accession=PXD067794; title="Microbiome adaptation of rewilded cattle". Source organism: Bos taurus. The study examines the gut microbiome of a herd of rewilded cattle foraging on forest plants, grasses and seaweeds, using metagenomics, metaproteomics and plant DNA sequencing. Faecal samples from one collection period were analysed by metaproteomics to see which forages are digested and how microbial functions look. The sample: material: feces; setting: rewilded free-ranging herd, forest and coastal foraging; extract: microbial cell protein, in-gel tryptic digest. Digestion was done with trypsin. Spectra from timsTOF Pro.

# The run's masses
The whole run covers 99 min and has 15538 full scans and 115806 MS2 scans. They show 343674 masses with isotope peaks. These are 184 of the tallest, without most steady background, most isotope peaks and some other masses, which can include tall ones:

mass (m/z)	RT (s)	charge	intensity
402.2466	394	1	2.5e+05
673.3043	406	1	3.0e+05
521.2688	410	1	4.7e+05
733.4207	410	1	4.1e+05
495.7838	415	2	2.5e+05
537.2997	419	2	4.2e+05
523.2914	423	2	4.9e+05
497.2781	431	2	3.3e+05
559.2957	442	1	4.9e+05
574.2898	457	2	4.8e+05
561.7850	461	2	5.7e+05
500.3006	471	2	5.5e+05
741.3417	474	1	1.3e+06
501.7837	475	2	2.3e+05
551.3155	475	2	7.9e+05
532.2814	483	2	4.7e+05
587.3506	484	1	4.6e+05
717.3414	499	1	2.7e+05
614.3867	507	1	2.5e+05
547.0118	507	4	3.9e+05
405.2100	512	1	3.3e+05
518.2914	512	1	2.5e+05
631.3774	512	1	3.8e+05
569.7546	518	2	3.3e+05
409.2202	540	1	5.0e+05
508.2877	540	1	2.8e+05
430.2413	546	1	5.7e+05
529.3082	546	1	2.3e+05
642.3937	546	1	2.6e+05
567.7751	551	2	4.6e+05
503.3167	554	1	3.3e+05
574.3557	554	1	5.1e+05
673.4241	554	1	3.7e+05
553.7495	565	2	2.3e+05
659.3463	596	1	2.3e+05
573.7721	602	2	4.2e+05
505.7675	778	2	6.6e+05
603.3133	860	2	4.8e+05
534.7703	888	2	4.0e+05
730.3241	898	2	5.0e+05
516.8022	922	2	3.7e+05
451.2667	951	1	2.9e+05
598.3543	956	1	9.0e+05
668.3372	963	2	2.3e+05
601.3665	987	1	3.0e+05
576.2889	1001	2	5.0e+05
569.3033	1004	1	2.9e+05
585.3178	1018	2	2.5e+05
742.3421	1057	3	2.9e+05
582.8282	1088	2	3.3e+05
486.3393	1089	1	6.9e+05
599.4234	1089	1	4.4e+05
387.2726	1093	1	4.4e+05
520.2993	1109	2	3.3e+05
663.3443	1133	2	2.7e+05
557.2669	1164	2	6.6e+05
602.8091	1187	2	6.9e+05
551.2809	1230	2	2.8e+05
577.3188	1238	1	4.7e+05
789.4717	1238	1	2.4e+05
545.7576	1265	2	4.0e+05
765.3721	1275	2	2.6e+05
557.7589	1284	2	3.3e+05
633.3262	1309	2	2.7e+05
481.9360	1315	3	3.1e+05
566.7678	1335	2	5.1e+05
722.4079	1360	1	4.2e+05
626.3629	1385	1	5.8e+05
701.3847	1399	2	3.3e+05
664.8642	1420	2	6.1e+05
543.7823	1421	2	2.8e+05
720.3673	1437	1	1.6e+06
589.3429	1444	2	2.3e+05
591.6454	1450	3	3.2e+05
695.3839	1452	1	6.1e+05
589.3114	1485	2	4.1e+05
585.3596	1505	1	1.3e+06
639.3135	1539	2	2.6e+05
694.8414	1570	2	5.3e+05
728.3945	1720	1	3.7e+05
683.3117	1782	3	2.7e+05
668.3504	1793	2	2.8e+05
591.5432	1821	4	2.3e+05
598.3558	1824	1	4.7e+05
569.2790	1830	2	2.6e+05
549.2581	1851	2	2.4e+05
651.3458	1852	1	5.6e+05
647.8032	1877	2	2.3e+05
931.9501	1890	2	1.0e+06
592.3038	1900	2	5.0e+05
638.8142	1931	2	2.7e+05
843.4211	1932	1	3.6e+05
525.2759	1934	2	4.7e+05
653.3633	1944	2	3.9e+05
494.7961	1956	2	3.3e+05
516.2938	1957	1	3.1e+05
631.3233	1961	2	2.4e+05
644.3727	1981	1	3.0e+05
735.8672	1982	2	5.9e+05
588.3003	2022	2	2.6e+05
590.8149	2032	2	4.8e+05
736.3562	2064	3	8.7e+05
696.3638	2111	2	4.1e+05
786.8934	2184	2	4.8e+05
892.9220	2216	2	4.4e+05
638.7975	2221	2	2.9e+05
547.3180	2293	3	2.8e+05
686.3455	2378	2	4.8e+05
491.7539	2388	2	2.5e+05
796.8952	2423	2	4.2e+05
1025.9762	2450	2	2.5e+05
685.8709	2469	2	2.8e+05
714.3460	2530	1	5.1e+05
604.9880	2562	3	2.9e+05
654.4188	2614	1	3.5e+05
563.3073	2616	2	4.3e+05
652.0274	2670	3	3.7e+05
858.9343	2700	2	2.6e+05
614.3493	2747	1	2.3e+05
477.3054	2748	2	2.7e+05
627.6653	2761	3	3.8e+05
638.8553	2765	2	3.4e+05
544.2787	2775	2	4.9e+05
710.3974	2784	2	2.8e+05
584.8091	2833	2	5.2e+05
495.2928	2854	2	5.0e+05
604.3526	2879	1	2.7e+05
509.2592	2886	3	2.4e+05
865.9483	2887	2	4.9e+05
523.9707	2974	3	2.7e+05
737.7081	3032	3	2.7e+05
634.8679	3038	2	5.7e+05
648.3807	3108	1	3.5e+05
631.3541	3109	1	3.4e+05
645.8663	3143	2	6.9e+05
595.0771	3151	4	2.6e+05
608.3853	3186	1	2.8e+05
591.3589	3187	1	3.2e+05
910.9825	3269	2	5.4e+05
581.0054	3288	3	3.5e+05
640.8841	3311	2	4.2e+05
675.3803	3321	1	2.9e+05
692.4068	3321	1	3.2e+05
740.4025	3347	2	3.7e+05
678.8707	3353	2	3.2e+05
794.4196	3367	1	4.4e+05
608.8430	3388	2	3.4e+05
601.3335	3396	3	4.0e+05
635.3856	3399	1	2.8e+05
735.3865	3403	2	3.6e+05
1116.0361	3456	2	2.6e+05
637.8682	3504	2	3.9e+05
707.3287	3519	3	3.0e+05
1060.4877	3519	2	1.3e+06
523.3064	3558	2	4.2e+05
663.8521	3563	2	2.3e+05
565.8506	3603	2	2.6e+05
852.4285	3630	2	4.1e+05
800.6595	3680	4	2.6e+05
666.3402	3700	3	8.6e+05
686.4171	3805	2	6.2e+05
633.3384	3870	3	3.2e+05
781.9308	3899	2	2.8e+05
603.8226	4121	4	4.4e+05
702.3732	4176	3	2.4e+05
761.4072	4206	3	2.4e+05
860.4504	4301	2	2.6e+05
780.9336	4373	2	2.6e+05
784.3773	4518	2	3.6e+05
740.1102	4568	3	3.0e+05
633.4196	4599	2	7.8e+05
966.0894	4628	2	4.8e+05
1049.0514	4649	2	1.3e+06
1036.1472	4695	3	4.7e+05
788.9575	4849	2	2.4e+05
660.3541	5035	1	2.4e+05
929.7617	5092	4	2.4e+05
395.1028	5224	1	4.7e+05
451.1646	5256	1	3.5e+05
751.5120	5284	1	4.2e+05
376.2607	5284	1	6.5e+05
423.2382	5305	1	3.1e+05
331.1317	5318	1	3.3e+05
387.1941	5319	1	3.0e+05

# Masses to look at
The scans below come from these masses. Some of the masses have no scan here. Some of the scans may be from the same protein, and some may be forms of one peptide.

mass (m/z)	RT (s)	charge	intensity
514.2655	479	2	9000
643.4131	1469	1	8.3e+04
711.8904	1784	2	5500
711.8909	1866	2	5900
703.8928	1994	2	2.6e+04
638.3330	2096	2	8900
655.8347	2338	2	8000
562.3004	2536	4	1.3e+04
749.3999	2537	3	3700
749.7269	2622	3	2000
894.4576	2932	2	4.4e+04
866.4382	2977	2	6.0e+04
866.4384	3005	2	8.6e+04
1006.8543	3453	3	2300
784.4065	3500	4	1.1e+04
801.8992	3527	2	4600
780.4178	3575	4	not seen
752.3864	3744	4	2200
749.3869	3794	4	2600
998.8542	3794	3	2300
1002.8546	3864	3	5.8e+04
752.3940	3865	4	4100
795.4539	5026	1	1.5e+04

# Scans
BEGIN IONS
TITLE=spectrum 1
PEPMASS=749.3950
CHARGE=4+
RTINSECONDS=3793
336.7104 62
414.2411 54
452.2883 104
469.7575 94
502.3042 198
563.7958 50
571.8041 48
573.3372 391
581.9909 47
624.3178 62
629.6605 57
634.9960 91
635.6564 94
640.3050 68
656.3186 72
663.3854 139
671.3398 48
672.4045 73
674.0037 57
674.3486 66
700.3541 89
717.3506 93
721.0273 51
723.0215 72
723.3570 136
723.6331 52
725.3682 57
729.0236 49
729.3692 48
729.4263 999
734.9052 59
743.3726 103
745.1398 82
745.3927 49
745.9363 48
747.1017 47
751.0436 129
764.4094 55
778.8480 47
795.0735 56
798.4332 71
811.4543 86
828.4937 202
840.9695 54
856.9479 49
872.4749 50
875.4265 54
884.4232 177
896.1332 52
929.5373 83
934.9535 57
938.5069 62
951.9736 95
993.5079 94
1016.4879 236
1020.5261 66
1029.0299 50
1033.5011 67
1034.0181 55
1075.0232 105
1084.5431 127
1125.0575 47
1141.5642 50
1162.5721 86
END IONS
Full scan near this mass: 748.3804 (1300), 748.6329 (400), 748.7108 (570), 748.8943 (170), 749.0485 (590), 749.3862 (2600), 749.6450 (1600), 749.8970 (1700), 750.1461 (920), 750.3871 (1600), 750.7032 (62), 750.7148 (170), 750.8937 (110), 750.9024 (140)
Hits:
1. IPLQPNFQADQFQGKW(kyn)YTVGVAGNAIK 85%
Source protein: Lipocalin 2 (LCN2, E1B6Z6)
Peak labels: 729.4263 y8 | 573.3372 y6 | 828.4937 y9 | 502.3042 y5 | 663.3854 b6 | 1084.5431 y20-NH3^2 | 1075.0232 b18-H2O^2 | 452.2883 b4 | 951.9736 b16^2 | 993.5079 y18^2 | 929.5373 y10 | 745.1398 precursor-NH3^4 | 672.4045 y7 | 798.4332 y15^2 | 1033.5011 b17^2 | 1020.5261 y19-NH3^2 | 336.7104 y7^2 | 938.5069 b8 | 1029.0299 y19^2 | 856.9479 b15^2 | 745.3927 precursor-NH3^4+i | 1125.0575 b19-NH3^2

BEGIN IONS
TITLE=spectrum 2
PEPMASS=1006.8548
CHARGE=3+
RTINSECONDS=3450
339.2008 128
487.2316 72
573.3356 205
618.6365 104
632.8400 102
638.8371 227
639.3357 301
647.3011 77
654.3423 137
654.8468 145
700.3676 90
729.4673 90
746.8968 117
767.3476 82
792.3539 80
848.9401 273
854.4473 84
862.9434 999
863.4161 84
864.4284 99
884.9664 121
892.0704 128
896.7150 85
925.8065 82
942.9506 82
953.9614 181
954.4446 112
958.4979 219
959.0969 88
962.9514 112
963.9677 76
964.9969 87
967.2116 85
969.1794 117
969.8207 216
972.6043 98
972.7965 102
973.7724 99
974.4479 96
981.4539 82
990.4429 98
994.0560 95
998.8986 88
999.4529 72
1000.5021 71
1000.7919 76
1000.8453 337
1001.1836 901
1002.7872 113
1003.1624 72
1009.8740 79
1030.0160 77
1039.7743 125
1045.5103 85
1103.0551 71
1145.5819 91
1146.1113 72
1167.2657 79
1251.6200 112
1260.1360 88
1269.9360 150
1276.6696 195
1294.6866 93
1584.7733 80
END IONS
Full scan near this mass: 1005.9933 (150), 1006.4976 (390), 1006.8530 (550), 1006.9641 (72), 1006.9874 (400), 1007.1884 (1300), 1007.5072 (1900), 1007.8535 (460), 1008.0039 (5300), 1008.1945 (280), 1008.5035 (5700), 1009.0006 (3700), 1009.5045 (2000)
Hits:
1. (fo)-IPLQPNFQADQFQGKWYTVGVAGNAIK 15%
2. IPLQPNFQADQFQGKWYT(fo)VGVAGNAIK 10%
3. IPLQPNFQADQFQGKWYTVGVAGNAIK(fo) 5%
The fragments leave the site open.
Source protein: Lipocalin 2 (LCN2, E1B6Z6), if the peptide is right
Peak labels (top candidate): 1001.1836 precursor-NH3^3 | 1000.8453 precursor-H2O^3 | 573.3356 y6 | 1145.5819 b19^2 | 1045.5103 b17^2 | 963.9677 b16^2

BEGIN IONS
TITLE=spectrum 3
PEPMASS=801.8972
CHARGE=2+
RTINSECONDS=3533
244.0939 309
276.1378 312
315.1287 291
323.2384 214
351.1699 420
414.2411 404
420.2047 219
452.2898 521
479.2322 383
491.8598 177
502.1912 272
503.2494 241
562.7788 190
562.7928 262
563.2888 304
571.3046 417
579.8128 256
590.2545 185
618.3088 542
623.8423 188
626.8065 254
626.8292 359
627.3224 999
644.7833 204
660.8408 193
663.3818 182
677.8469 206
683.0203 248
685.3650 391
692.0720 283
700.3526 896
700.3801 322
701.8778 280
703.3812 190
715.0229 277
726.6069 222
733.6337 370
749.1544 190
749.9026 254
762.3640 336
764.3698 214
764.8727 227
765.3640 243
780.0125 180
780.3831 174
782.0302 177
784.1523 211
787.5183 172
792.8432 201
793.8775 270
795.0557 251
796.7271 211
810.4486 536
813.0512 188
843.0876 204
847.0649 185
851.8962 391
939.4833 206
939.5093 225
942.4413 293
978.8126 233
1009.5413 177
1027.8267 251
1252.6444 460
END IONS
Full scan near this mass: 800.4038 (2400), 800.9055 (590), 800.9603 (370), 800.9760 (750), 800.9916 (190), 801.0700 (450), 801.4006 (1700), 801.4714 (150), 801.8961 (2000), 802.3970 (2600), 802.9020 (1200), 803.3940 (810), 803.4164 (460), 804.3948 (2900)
Hits:
1. IPLQPNFQADQFQG 80%
Source protein: Lipocalin 2 (LCN2, E1B6Z6), if the peptide is right
Peak labels: 810.4486 b7 | 452.2898 b4 | 1252.6444 b11 | 351.1699 y3 | 479.2322 y4 | 663.3818 b6 | 1009.5413 b9

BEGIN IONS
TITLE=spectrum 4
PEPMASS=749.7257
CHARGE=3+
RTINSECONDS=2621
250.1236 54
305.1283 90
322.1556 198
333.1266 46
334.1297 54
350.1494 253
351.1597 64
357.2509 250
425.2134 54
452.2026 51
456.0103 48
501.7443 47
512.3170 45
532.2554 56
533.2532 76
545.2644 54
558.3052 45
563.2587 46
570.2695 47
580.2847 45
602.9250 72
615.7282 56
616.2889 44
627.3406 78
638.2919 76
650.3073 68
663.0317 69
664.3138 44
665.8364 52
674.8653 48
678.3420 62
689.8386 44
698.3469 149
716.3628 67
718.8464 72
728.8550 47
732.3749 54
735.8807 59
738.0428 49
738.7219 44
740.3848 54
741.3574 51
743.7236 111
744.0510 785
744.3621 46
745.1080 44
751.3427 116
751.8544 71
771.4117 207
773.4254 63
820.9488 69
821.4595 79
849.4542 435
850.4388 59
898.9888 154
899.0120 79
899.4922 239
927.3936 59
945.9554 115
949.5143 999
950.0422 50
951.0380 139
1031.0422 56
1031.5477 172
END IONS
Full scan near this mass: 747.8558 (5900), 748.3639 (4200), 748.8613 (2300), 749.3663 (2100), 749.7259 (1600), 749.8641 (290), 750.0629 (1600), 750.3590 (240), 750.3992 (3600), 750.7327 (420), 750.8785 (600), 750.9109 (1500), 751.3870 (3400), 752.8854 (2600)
Hits:
1. WYTVGVAGNAIKKEEQ(deam)DPLK 60%
2. WYTVGVAGN(deam)AIKKEEQDPLK 20%
The fragments leave the site open.
Source protein: Lipocalin 2 (LCN2, E1B6Z6), if the peptide is right
Peak labels (top candidate): 949.5143 y18^2 | 744.0510 precursor-NH3^3 | 849.4542 y16^2 | 350.1494 b2 | 357.2509 y3 | 899.4922 y17^2+i | 771.4117 y14^2 | 322.1556 a2 | 898.9888 y17^2 | 945.9554 b17^2 | 743.7236 precursor-H2O^3 | 820.9488 y15^2 | 735.8807 y13^2 | 532.2554 b4-H2O | 1031.0422 y19^2 | 558.3052 y9^2

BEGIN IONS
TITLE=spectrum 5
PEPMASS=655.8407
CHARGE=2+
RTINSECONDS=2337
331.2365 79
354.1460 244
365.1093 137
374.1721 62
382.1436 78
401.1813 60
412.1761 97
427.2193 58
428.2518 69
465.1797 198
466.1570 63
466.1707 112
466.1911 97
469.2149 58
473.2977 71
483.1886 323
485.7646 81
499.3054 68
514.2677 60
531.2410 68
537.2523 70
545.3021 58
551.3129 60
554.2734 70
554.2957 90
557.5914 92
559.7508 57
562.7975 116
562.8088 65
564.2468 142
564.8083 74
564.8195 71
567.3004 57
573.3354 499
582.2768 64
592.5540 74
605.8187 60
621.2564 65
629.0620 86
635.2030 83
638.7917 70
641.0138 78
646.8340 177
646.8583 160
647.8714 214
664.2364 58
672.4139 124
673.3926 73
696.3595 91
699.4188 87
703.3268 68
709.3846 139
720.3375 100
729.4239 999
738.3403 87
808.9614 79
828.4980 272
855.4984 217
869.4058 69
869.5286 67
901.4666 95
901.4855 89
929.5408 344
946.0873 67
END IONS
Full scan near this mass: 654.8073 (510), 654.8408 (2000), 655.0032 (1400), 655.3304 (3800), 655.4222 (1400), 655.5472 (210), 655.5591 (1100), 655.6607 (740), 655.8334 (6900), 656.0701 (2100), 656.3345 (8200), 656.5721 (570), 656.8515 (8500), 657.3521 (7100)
Relative to scan 1, this peptide measures about 1683.88 Da lighter. Shared peaks include scan 1's y6, y7, y8, y9 and y10.
Hits:
1. W(diox)YTVGVAGNAIK 85%
Source protein: Lipocalin 2 (LCN2, E1B6Z6)
Peak labels: 729.4239 y8 | 573.3354 y6 | 929.5408 y10 | 483.1886 b3 | 828.4980 y9 | 354.1460 a2 | 465.1797 b3-H2O | 646.8340 precursor-H2O^2 | 564.2468 b4-H2O | 672.4139 y7 | 720.3375 b6-H2O | 738.3403 b6 | 331.2365 y3 | 382.1436 b2 | 428.2518 y4-NH3 | 621.2564 b5-H2O

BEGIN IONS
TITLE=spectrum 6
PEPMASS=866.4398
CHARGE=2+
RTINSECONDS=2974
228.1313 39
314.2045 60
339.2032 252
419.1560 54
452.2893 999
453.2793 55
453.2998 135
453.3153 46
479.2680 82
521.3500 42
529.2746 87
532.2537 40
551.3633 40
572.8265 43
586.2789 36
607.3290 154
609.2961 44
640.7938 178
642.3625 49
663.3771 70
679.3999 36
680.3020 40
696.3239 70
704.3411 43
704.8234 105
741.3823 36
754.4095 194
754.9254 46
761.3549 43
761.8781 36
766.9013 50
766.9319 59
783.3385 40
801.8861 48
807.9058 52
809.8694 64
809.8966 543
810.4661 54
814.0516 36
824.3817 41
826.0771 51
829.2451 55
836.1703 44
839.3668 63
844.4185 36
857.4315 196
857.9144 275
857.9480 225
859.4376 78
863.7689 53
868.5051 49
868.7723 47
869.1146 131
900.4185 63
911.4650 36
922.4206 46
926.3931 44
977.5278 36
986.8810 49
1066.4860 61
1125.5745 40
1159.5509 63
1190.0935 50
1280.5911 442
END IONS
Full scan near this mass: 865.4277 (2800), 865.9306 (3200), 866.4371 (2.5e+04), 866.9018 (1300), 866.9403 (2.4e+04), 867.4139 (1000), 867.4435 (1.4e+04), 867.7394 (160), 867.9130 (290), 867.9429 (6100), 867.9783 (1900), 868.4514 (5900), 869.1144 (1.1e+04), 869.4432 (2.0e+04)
Hits:
1. IPLQPNFQ(deam)ADQFQGK 65%
Source protein: Lipocalin 2 (LCN2, E1B6Z6), if the peptide is right
Peak labels: 452.2893 b4 | 809.8966 y14^2 | 1280.5911 y11 | 857.9144 precursor-NH3^2 | 339.2032 internal-PLQ | 857.4315 precursor-H2O^2 | 640.7938 y11^2 | 607.3290 y5 | 704.8234 y12^2 | 479.2680 y4 | 663.3771 b6 | 696.3239 y12-NH3^2 | 810.4661 b7 | 922.4206 y8 | 704.3411 y6-H2O | 1125.5745 b10

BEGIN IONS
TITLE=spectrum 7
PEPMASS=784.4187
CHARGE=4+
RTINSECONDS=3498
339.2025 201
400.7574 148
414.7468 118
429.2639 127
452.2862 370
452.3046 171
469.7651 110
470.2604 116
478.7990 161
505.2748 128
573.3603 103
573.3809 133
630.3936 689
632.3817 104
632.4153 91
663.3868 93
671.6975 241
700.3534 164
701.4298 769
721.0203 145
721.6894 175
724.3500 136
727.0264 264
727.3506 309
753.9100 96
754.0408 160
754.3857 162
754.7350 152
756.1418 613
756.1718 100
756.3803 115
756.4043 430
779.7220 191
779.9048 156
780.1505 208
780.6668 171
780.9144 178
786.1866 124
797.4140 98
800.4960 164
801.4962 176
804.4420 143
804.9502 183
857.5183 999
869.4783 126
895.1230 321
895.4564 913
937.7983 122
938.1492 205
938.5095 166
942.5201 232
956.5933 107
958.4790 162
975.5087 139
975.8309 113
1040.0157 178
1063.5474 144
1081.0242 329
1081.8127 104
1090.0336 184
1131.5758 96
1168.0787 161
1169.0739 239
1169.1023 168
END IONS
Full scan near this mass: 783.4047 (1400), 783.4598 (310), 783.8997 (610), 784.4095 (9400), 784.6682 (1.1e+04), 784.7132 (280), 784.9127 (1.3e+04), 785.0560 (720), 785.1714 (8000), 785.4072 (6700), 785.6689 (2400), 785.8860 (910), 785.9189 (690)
Hits:
1. IPLQPNFQADQFQGKW(ox)YTVGVAGNAIKK 35%
Source protein: Lipocalin 2 (LCN2, E1B6Z6), if the peptide is right
Peak labels: 857.5183 y9 | 895.4564 y24^3+i | 701.4298 y7 | 630.3936 y6 | 756.1418 y27^4 | 452.2862 b4 | 1081.0242 b18-H2O^2 | 895.1230 y24^3 | 780.1505 precursor-NH3^4 | 339.2025 internal-PLQ | 1090.0336 b18^2 | 804.9502 y15^2+i | 938.5095 b8 | 800.4960 y8 | 478.7990 y10^2 | 1168.0787 b20^2 | 779.9048 precursor-H2O^4 | 400.7574 y8^2 | 1063.5474 y19^2 | 804.4420 y15^2 | 975.5087 y26^3 | 573.3809 y5 | 429.2639 y9^2 | 937.7983 y25^3 | 956.5933 y10 | 663.3868 b6

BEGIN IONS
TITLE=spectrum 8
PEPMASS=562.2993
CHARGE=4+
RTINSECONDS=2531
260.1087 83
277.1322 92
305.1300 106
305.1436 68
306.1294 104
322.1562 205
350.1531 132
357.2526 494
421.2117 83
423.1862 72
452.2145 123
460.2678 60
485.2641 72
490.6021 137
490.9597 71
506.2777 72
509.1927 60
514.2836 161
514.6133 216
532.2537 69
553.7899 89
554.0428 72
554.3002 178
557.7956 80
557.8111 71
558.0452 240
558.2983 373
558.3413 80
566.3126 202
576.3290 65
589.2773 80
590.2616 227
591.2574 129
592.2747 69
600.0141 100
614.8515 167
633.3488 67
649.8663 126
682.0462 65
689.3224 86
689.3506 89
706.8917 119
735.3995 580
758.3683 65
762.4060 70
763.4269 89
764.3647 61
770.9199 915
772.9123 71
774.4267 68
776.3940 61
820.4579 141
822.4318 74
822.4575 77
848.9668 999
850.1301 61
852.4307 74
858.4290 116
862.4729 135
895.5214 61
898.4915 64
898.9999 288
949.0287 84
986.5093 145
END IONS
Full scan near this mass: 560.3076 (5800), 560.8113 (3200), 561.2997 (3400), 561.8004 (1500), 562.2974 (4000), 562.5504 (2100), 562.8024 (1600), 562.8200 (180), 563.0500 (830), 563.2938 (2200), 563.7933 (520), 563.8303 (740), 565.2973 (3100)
Hits:
1. WYTVGVAGNAIKKEEQDPLK 99%
Source protein: Lipocalin 2 (LCN2, E1B6Z6)
Peak labels: 848.9668 y16^2 | 770.9199 y14^2 | 735.3995 y13^2 | 357.2526 y3 | 558.2983 precursor-NH3^4+i | 558.0452 precursor-NH3^4 | 514.6133 y14^3+i | 322.1562 a2 | 566.3126 y16^3 | 514.2836 y14^3 | 986.5093 y8 | 820.4579 y15^2 | 490.6021 y13^3 | 350.1531 b2 | 649.8663 y11^2 | 706.8917 y12^2 | 858.4290 y7 | 949.0287 y18^2 | 421.2117 internal-YTVG | 557.7956 precursor-H2O^4 | 589.2773 b5-H2O | 557.8111 y9^2 | 762.4060 y14-NH3^2 | 532.2537 b4-H2O | 898.4915 y17^2

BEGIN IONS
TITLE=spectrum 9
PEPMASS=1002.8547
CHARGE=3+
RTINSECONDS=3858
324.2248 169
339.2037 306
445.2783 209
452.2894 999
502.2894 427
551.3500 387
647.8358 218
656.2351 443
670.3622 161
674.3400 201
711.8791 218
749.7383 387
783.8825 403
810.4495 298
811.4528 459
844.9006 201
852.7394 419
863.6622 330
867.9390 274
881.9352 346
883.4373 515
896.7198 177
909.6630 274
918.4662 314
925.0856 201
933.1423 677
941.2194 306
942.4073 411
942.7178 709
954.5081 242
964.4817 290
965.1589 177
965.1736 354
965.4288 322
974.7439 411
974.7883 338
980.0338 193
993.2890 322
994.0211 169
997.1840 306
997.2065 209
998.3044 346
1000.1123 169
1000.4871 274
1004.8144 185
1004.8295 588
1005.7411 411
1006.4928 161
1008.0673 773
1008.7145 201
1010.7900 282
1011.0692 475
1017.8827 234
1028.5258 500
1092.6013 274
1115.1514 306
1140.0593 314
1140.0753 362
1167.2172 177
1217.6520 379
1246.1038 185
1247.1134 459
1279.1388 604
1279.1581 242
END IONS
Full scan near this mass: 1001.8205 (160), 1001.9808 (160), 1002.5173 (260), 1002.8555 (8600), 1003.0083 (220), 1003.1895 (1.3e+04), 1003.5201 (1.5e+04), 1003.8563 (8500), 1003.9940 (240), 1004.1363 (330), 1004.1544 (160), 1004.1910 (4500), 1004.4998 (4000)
Hits:
1. IPLQPNFQADQFQGKW(ox)YTVGVAGNAIK 30%
Source protein: Lipocalin 2 (LCN2, E1B6Z6), if the peptide is right
Peak labels: 452.2894 b4 | 811.4528 y9-NH3 | 502.2894 y5 | 997.1840 precursor-NH3^3 | 810.4495 b7 | 1092.6013 y11 | 647.8358 y12^2 | 711.8791 y13^2 | 445.2783 y4 | 965.1589 y26^3 | 324.2248 b3

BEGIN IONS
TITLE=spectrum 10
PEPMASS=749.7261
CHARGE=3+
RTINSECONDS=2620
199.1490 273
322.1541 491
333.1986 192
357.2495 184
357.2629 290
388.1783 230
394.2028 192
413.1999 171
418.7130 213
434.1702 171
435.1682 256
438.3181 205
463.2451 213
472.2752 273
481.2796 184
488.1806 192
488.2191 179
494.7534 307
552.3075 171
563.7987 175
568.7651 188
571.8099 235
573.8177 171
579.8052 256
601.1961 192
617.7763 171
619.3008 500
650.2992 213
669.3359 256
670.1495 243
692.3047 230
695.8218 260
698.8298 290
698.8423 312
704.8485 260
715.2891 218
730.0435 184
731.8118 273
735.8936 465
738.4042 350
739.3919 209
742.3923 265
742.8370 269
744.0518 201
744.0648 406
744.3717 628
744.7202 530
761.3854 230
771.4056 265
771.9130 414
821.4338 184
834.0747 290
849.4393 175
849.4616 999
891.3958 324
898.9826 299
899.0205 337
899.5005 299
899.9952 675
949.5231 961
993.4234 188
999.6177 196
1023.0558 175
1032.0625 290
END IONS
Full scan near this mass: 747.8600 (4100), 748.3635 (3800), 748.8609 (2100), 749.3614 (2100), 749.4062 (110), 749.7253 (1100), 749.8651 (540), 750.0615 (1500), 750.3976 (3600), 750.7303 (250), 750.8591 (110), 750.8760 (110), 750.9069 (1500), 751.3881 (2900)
Hits:
1. WYTVGVAGNAIKKEEQ(deam)DPLK 35%
2. WYTVGVAGN(deam)AIKKEEQDPLK 25%
The fragments leave the site open.
Source protein: Lipocalin 2 (LCN2, E1B6Z6), if the peptide is right
Peak labels (top candidate): 849.4616 y16^2 | 949.5231 y18^2 | 322.1541 a2 | 735.8936 y13^2 | 771.9130 y14^2+i | 898.9826 y17^2 | 472.2752 y4 | 771.4056 y14^2 | 744.0518 precursor-NH3^3 | 357.2495 y3

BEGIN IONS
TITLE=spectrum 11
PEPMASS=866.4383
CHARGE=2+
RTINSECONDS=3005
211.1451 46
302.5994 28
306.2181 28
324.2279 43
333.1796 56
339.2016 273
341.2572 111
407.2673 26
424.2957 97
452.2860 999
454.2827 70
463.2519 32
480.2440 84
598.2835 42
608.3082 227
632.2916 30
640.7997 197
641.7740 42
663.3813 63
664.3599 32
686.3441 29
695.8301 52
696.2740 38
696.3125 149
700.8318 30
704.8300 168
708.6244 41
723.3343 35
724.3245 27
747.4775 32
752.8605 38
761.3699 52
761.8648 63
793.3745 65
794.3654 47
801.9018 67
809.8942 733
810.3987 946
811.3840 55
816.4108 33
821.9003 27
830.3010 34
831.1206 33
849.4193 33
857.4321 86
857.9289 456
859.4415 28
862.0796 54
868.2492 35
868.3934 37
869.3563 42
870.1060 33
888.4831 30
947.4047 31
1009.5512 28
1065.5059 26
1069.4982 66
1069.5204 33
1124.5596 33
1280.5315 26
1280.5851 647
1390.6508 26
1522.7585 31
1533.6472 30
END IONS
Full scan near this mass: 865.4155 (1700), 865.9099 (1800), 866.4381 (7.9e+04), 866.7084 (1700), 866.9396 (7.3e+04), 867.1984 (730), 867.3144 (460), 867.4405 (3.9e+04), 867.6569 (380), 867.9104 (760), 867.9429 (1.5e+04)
Hits:
1. IPLQPNFQADQFQ(deam)GK 85%
Source protein: Lipocalin 2 (LCN2, E1B6Z6)
Peak labels: 452.2860 b4 | 810.3987 y14^2+i | 809.8942 y14^2 | 1280.5851 y11 | 857.9289 precursor-NH3^2 | 339.2016 internal-PLQ | 608.3082 y5 | 640.7997 y11^2 | 704.8300 y12^2 | 696.3125 y12-NH3^2 | 857.4321 precursor-H2O^2 | 480.2440 y4 | 1069.4982 y9 | 663.3813 b6 | 761.8648 y13^2+i | 333.1796 y3 | 761.3699 y13^2 | 695.8301 y12-H2O^2 | 794.3654 y7 | 211.1451 b2 | 324.2279 b3 | 752.8605 y13-NH3^2 | 723.3343 y6 | 1124.5596 b10 | 632.2916 y11-NH3^2 | 306.2181 b3-H2O | 1009.5512 b9 | 1390.6508 y12-H2O

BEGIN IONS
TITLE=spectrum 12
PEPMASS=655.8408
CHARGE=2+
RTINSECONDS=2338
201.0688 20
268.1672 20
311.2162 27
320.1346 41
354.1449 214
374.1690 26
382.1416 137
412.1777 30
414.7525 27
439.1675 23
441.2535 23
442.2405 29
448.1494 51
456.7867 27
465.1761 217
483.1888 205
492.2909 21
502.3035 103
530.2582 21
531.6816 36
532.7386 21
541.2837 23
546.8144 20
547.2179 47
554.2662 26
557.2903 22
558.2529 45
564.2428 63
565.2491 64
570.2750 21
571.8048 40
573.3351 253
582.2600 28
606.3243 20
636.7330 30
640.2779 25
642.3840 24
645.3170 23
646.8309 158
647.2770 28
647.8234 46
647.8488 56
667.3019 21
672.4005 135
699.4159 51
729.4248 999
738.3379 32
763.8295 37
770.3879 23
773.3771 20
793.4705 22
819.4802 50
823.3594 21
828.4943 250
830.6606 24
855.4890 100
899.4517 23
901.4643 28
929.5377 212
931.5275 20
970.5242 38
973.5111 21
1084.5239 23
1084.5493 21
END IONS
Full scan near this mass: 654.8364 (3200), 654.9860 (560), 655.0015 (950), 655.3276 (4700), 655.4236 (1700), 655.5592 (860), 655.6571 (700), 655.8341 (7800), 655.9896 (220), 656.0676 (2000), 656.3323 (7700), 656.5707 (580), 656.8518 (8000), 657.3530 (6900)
The same precursor as scan 5 and at about the same time. Shared peaks include scan 5's b2, b3, b6, y6, y7, y8, y9 and y10.
Hits:
1. W(diox)YTVGVAGNAIK 90%
Source protein: Lipocalin 2 (LCN2, E1B6Z6)
Peak labels: 729.4248 y8 | 573.3351 y6 | 828.4943 y9 | 465.1761 b3-H2O | 354.1449 a2 | 929.5377 y10 | 483.1888 b3 | 646.8309 precursor-H2O^2 | 382.1416 b2 | 672.4005 y7 | 502.3035 y5 | 564.2428 b4-H2O | 738.3379 b6 | 582.2600 b4 | 414.7525 y9^2 | 546.8144 y11^2

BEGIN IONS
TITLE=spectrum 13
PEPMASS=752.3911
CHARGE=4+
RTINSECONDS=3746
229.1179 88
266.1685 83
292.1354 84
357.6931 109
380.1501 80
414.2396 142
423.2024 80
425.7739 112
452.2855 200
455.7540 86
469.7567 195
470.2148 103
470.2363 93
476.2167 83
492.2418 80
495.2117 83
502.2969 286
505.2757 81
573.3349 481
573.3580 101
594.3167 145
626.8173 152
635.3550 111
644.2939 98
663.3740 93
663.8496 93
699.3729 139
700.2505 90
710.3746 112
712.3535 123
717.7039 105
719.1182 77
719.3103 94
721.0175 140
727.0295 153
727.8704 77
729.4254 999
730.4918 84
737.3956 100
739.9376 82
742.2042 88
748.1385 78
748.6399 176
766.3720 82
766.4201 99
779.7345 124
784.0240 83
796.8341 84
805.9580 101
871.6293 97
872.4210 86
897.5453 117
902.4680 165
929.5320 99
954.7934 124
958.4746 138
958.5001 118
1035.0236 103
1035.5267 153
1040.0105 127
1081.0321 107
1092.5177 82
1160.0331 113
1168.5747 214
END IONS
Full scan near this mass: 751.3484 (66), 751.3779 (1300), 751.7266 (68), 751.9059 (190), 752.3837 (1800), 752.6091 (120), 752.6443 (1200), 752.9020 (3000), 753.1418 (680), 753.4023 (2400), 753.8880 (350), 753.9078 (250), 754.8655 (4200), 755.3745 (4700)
Hits:
1. IPLQPNFQADQFQGKW(ox)YTVGVAGNAIK 35%
Source protein: Lipocalin 2 (LCN2, E1B6Z6), if the peptide is right
Peak labels: 729.4254 y8 | 573.3349 y6 | 502.2969 y5 | 452.2855 b4 | 1035.5267 y19^2+i | 1081.0321 b18-H2O^2 | 1035.0236 y19^2 | 929.5320 y10 | 663.3740 b6 | 748.1385 precursor-NH3^4

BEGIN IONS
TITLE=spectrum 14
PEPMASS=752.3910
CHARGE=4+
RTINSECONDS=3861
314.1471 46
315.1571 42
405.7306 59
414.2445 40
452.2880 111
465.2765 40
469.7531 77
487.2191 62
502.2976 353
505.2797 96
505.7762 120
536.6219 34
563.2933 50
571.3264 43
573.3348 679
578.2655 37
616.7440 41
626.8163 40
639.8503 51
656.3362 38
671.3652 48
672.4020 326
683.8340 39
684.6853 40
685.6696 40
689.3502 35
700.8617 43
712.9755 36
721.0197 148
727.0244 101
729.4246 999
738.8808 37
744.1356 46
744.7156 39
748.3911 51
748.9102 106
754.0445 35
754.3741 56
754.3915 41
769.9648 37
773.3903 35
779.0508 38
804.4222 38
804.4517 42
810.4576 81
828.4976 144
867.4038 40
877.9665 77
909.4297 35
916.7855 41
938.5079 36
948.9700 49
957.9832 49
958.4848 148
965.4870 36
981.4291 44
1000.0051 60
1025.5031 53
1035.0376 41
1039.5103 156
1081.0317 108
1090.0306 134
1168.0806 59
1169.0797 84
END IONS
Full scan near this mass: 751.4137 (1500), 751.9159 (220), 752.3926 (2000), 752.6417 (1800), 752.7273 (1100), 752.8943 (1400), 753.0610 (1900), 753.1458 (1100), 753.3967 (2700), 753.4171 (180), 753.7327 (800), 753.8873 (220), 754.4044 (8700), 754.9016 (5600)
Hits:
1. IPLQPNFQADQFQGKW(ox)YTVGVAGNAIK 35%
Source protein: Lipocalin 2 (LCN2, E1B6Z6), if the peptide is right
Peak labels: 729.4246 y8 | 573.3348 y6 | 502.2976 y5 | 672.4020 y7 | 1039.5103 b17^2 | 828.4976 y9 | 1090.0306 b18^2 | 452.2880 b4 | 1081.0317 b18-H2O^2 | 810.4576 b7 | 877.9665 y16^2 | 1168.0806 b20^2 | 957.9832 b16^2 | 948.9700 b16-H2O^2 | 314.1471 internal-AGNA | 1035.0376 y19^2 | 465.2765 y10^2 | 804.4222 y15^2 | 938.5079 b8 | 536.6219 y15^3

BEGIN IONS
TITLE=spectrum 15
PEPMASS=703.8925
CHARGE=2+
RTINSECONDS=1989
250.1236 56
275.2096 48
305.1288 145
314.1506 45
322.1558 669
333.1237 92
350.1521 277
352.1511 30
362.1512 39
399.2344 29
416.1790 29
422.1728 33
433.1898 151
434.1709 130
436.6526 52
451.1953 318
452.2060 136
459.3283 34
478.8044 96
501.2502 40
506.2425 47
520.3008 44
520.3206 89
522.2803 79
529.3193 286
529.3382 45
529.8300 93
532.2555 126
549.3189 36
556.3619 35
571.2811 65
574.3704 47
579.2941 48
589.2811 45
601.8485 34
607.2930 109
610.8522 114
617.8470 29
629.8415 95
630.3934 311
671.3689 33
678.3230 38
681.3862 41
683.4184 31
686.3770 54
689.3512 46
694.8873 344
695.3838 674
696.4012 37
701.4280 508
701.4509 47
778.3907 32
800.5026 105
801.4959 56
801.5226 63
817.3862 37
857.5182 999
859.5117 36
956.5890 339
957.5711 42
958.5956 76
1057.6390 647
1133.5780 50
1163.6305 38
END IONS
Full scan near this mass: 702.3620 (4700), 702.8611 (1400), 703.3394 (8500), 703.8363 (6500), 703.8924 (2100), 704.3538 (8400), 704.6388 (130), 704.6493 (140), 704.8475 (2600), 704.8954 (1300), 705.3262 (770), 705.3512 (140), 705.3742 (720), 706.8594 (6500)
Relative to scan 8, the neutral mass is about 839.40 Da lighter. Shared peaks include that scan's b2. Moved by the same mass, divided by the ion's charge: that scan's y17^2 to 478.8044 (y10^2 here), y18^2 to 529.3193 (y11^2 here).
Hits:
1. WYTVGVAGNAIKK 99%
Source protein: Lipocalin 2 (LCN2, E1B6Z6)
Peak labels: 857.5182 y9 | 695.3838 precursor-NH3^2 | 322.1558 a2 | 1057.6390 y11 | 701.4280 y7 | 694.8873 precursor-H2O^2 | 956.5890 y10 | 451.1953 b3 | 630.3934 y6 | 529.3193 y11^2 | 350.1521 b2 | 433.1898 b3-H2O | 532.2555 b4-H2O | 610.8522 y12^2 | 607.2930 b5 | 800.5026 y8 | 478.8044 y10^2 | 520.3206 y11-H2O^2 | 275.2096 y2 | 579.2941 a5 | 589.2811 b5-H2O | 459.3283 y4 | 601.8485 y12-H2O^2

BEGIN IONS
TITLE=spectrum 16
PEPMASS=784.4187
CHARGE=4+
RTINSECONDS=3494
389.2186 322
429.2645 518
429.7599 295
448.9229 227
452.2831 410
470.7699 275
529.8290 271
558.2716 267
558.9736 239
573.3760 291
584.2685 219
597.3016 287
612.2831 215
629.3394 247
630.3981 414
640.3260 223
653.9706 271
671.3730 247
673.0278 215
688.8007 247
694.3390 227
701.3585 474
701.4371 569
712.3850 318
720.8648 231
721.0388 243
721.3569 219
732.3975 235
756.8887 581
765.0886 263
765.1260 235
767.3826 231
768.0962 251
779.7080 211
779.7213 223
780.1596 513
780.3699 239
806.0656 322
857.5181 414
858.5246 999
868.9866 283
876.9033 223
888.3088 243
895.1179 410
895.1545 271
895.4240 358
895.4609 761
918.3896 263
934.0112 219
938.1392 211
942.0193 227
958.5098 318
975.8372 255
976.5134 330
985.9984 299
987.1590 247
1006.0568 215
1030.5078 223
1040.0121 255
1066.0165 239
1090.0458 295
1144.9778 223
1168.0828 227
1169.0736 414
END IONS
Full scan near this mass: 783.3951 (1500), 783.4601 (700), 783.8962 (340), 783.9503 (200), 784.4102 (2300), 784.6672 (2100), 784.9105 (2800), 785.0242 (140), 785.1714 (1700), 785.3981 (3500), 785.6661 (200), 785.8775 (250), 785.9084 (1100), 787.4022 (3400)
Hits:
1. IPLQPNFQADQFQGKW(ox)YTVGVAGNAIKK 35%
Source protein: Lipocalin 2 (LCN2, E1B6Z6), if the peptide is right
Peak labels: 701.4371 y7 | 429.2645 y9^2 | 780.1596 precursor-NH3^4 | 630.3981 y6 | 857.5181 y9 | 452.2831 b4 | 895.1179 y24^3 | 1090.0458 b18^2 | 573.3760 y5 | 558.2716 internal-PNFQA | 942.0193 y17^2 | 1168.0828 b20^2 | 1030.5078 b17-H2O^2 | 1006.0568 y18^2

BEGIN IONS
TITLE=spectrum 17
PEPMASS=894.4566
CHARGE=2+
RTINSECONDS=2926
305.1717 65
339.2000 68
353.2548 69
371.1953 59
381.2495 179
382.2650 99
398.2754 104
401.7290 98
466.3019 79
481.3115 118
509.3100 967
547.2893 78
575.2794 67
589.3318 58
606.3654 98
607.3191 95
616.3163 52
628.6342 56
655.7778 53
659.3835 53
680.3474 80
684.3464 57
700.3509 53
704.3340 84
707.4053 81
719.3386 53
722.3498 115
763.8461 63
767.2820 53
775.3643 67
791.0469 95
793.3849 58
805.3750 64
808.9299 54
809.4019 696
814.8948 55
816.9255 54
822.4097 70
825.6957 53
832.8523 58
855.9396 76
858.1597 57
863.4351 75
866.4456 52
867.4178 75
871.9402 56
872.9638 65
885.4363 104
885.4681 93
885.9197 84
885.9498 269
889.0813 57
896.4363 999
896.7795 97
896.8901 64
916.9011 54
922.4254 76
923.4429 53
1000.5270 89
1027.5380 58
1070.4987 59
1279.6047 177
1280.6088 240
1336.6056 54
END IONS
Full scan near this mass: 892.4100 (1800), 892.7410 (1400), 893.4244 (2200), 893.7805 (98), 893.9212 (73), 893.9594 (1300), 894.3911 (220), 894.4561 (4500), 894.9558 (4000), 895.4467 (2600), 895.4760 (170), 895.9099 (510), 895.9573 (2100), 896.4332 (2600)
Hits:
1. (cam)-IPLQPNFQADQFQGK 90%
Source protein: Lipocalin 2 (LCN2, E1B6Z6)
Peak labels: 509.3100 b4 | 809.4019 y14^2 | 885.9498 precursor-NH3^2 | 1280.6088 y11+i | 381.2495 b3 | 1279.6047 y11 | 481.3115 a4 | 722.3498 y6 | 606.3654 b5 | 607.3191 y5 | 704.3340 y12^2 | 353.2548 a3 | 339.2000 internal-PLQ | 775.3643 y7-H2O | 589.3318 b5-NH3 | 793.3849 y7

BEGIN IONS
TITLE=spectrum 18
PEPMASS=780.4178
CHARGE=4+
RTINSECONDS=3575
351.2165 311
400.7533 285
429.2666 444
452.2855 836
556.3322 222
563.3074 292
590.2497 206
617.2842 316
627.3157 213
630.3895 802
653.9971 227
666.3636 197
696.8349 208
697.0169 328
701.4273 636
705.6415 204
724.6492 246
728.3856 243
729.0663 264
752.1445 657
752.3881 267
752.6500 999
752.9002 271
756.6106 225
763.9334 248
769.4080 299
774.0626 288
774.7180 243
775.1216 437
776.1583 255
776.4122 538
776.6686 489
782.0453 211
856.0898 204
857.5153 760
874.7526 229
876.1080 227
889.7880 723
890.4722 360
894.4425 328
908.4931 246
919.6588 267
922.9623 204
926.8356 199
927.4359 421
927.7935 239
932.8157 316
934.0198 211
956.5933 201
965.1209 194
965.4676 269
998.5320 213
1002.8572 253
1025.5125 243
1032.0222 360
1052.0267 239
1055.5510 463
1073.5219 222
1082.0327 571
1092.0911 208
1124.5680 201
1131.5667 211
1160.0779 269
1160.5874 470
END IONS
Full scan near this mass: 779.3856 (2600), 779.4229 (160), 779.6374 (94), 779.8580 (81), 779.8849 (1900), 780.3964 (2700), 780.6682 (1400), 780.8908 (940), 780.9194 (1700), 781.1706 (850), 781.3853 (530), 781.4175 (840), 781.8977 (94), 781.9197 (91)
Against scan 15, this peptide measures about 1711.87 Da heavier. Recurring here: scan 15's y6, y7, y9 and y10.
Hits:
1. IPLQPNFQADQFQGKWYTVGVAGNAIKK 90%
Source protein: Lipocalin 2 (LCN2, E1B6Z6)
Peak labels: 452.2855 b4 | 630.3895 y6 | 857.5153 y9 | 889.7880 y24^3 | 752.1445 y27^4 | 701.4273 y7 | 1082.0327 b18^2 | 776.4122 precursor-NH3^4+i | 776.6686 precursor-NH3^4+2i | 1160.5874 b20^2+i | 1055.5510 y19^2 | 429.2666 y9^2 | 351.2165 y7^2 | 400.7533 y8^2 | 1160.0779 b20^2 | 776.1583 precursor-NH3^4 | 1073.5219 b18-NH3^2 | 934.0198 y17^2 | 1131.5667 b19^2 | 956.5933 y10 | 1124.5680 b10

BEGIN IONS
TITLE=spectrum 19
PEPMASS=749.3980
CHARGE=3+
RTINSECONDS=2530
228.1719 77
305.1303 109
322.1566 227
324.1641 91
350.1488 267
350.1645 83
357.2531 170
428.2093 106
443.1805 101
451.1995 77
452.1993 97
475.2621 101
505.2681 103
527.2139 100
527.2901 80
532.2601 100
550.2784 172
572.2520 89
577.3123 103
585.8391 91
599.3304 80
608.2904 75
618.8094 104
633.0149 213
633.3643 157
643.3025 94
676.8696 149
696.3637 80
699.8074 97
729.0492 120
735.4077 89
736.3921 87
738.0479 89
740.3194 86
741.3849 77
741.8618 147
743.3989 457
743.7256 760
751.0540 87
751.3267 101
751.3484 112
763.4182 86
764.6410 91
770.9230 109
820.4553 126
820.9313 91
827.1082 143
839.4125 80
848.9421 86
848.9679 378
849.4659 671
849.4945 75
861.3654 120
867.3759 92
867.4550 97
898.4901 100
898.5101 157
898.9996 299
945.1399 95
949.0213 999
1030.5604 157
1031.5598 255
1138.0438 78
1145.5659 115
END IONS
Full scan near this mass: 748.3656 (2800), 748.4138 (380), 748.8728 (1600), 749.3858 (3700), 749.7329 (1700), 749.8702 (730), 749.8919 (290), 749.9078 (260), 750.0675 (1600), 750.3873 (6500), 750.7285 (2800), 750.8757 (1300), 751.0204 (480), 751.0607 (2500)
The same neutral mass as scan 8, at another charge and at about the same time. The peaks in common include that scan's b2, y3, y13^2, y14^2, y15^2, y16^2, y17^2 and y18^2.
Hits:
1. WYTVGVAGNAIKKEEQDPLK 90%
Source protein: Lipocalin 2 (LCN2, E1B6Z6)
Peak labels: 949.0213 y18^2 | 743.7256 precursor-NH3^3 | 849.4659 y16^2+i | 743.3989 precursor-H2O^3 | 848.9679 y16^2 | 350.1488 b2 | 322.1566 a2 | 357.2531 y3 | 1030.5604 y19^2 | 820.4553 y15^2 | 770.9230 y14^2 | 532.2601 b4-H2O | 898.4901 y17^2 | 735.4077 y13^2 | 451.1995 b3

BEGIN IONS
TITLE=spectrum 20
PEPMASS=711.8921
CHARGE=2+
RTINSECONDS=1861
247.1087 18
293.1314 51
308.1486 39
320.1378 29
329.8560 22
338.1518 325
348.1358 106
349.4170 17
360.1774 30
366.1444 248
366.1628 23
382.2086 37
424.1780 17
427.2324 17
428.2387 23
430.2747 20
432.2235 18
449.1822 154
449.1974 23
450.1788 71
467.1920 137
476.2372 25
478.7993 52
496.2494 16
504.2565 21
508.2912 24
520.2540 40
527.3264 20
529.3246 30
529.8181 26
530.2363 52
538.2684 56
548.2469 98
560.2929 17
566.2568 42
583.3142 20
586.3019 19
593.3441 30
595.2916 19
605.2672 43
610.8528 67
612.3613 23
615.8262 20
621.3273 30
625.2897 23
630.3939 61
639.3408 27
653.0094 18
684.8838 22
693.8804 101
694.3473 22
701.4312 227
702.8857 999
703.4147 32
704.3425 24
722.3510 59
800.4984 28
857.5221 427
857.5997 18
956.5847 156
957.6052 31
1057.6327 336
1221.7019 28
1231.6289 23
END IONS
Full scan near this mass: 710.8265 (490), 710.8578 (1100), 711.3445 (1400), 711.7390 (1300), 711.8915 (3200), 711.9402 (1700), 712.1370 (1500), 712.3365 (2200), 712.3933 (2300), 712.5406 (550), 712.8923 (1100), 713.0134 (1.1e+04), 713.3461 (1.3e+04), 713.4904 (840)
Compared with scan 15, this peptide measures about 16.00 Da heavier. Recurring here: that scan's y7, y8, y9, y10, y10^2, y11, y11^2 and y12^2. Moved by the same mass: that scan's b2 to 366.1444, b3 to 467.1920.
Hits:
1. W(ox)YTVGVAGNAIKK 90%
Source protein: Lipocalin 2 (LCN2, E1B6Z6)
Peak labels: 702.8857 precursor-H2O^2 | 857.5221 y9 | 1057.6327 y11 | 338.1518 a2 | 366.1444 b2 | 701.4312 y7 | 956.5847 y10 | 449.1822 b3-H2O | 467.1920 b3 | 348.1358 b2-H2O | 548.2469 b4-H2O | 610.8528 y12^2 | 630.3939 y6 | 722.3510 b6 | 538.2684 a4 | 478.7993 y10^2 | 605.2672 b5-H2O | 566.2568 b4 | 529.3246 y11^2 | 800.4984 y8 | 704.3425 b6-H2O

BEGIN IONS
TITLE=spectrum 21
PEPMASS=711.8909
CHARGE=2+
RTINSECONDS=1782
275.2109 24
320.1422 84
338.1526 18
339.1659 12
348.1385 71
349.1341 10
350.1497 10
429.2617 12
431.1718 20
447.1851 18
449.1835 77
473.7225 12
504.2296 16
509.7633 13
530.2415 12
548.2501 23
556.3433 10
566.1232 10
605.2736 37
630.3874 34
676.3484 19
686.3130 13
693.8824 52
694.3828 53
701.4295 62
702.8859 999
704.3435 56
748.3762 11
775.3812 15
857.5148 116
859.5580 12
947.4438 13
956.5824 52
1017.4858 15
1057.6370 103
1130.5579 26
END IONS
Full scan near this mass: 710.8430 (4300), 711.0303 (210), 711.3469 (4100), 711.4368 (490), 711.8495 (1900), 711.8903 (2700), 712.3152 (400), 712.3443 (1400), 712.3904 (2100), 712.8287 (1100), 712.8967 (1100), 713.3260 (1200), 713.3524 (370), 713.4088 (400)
The same precursor as scan 20. Shared peaks include scan 20's y6, y7, y9, y10 and y11.
Hits:
1. W(ox)YTVGVAGNAIKK 70%
Source protein: Lipocalin 2 (LCN2, E1B6Z6), if the peptide is right
Peak labels: 702.8859 precursor-H2O^2 | 857.5148 y9 | 1057.6370 y11 | 449.1835 b3-H2O | 348.1385 b2-H2O | 701.4295 y7 | 704.3435 b6-H2O | 956.5824 y10 | 605.2736 b5-H2O | 630.3874 y6 | 1130.5579 b11-H2O | 275.2109 y2 | 548.2501 b4-H2O | 338.1526 a2 | 1017.4858 b10-H2O | 775.3812 b7-H2O | 429.2617 y9^2 | 556.3433 y5-NH3

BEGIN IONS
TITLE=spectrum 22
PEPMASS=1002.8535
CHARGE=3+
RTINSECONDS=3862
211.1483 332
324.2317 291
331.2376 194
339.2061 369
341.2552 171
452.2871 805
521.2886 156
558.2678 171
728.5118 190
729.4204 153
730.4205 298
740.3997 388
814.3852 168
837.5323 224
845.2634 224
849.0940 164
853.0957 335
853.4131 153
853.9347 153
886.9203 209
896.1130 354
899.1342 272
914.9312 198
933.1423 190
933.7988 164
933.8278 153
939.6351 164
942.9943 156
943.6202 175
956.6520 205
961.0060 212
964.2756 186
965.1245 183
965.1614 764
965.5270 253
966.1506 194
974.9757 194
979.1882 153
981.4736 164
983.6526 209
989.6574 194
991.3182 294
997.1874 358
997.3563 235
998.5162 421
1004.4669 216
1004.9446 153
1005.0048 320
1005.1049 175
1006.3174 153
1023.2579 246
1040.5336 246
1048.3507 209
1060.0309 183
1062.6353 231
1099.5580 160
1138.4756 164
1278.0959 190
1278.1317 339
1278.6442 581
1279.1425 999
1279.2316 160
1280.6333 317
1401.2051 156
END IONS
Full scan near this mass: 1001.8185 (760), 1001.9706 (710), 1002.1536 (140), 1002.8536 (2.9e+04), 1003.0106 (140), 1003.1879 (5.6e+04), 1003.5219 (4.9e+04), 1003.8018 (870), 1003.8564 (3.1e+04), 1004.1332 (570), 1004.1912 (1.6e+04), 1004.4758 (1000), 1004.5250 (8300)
Hits: not identified

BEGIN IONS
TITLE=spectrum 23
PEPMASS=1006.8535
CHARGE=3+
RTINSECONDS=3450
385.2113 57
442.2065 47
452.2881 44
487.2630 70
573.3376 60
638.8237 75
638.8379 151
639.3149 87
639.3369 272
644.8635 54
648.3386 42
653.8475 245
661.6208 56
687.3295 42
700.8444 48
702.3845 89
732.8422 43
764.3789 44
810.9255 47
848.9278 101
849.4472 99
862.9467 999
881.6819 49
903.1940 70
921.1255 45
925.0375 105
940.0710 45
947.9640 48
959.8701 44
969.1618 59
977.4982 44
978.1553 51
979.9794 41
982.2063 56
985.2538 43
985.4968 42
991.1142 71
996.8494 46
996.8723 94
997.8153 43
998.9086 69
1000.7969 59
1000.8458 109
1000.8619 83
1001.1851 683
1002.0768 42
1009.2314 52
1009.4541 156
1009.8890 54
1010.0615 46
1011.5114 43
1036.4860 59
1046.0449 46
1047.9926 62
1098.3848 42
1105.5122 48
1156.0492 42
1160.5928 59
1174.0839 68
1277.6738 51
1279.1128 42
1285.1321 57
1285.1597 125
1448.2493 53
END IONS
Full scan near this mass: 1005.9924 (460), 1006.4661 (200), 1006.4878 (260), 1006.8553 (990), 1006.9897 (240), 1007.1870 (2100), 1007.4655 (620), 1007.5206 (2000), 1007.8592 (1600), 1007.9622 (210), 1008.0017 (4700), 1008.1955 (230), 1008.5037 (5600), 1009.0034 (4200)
Hits:
1. IPLQPNFQADQFQGKWYTVGVAGNAIK(fo) 25%
2. IPLQPNFQADQFQGKWYT(fo)VGVAGNAIK 15%
The fragments leave the site open.
Source protein: Lipocalin 2 (LCN2, E1B6Z6), if the peptide is right
Peak labels (top candidate): 1001.1851 precursor-NH3^3 | 653.8475 y12^2 | 1000.8458 precursor-H2O^3 | 969.1618 y26^3 | 452.2881 b4

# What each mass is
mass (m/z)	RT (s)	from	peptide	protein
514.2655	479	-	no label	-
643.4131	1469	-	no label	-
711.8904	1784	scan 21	W(ox)YTVGVAGNAIKK (uncertain)	LCN2, if the peptide is right
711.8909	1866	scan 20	W(ox)YTVGVAGNAIKK	LCN2
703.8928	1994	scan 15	WYTVGVAGNAIKK	LCN2
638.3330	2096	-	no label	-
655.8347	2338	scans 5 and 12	W(diox)YTVGVAGNAIK	LCN2
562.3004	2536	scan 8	WYTVGVAGNAIKKEEQDPLK	LCN2
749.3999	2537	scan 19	WYTVGVAGNAIKKEEQDPLK	LCN2
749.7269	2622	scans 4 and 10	WYTVGVAGNAIKKEEQ(deam)DPLK (uncertain)	LCN2, if the peptide is right
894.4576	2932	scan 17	(cam)-IPLQPNFQADQFQGK	LCN2
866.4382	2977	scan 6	IPLQPNFQ(deam)ADQFQGK (uncertain)	LCN2, if the peptide is right
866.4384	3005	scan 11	IPLQPNFQADQFQ(deam)GK	LCN2
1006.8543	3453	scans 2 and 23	IPLQPNFQADQFQGKWYTVGVAGNAIK(fo) (only a guess)	LCN2, if the peptide is right
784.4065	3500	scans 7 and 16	IPLQPNFQADQFQGKW(ox)YTVGVAGNAIKK (only a guess)	LCN2, if the peptide is right
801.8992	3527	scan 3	IPLQPNFQADQFQG (uncertain)	LCN2, if the peptide is right
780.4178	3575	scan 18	IPLQPNFQADQFQGKWYTVGVAGNAIKK	LCN2
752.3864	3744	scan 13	IPLQPNFQADQFQGKW(ox)YTVGVAGNAIK (only a guess)	LCN2, if the peptide is right
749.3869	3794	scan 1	IPLQPNFQADQFQGKW(kyn)YTVGVAGNAIK	LCN2
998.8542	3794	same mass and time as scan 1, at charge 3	IPLQPNFQADQFQGKW(kyn)YTVGVAGNAIK	LCN2
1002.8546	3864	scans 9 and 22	IPLQPNFQADQFQGKW(ox)YTVGVAGNAIK (only a guess)	LCN2, if the peptide is right
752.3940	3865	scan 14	IPLQPNFQADQFQGKW(ox)YTVGVAGNAIK (only a guess)	LCN2, if the peptide is right
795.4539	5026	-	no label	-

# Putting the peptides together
- Scans 1, 5, 8, 11, 12, 15, 17, 18, 19 and 20: 6 peptides of Lipocalin 2 (LCN2, E1B6Z6). These scans cover residues 53-87 of its 216 residues. Scans 2, 3, 4, 6, 7, 9, 10, 13, 14, 16, 21 and 23 may belong here too.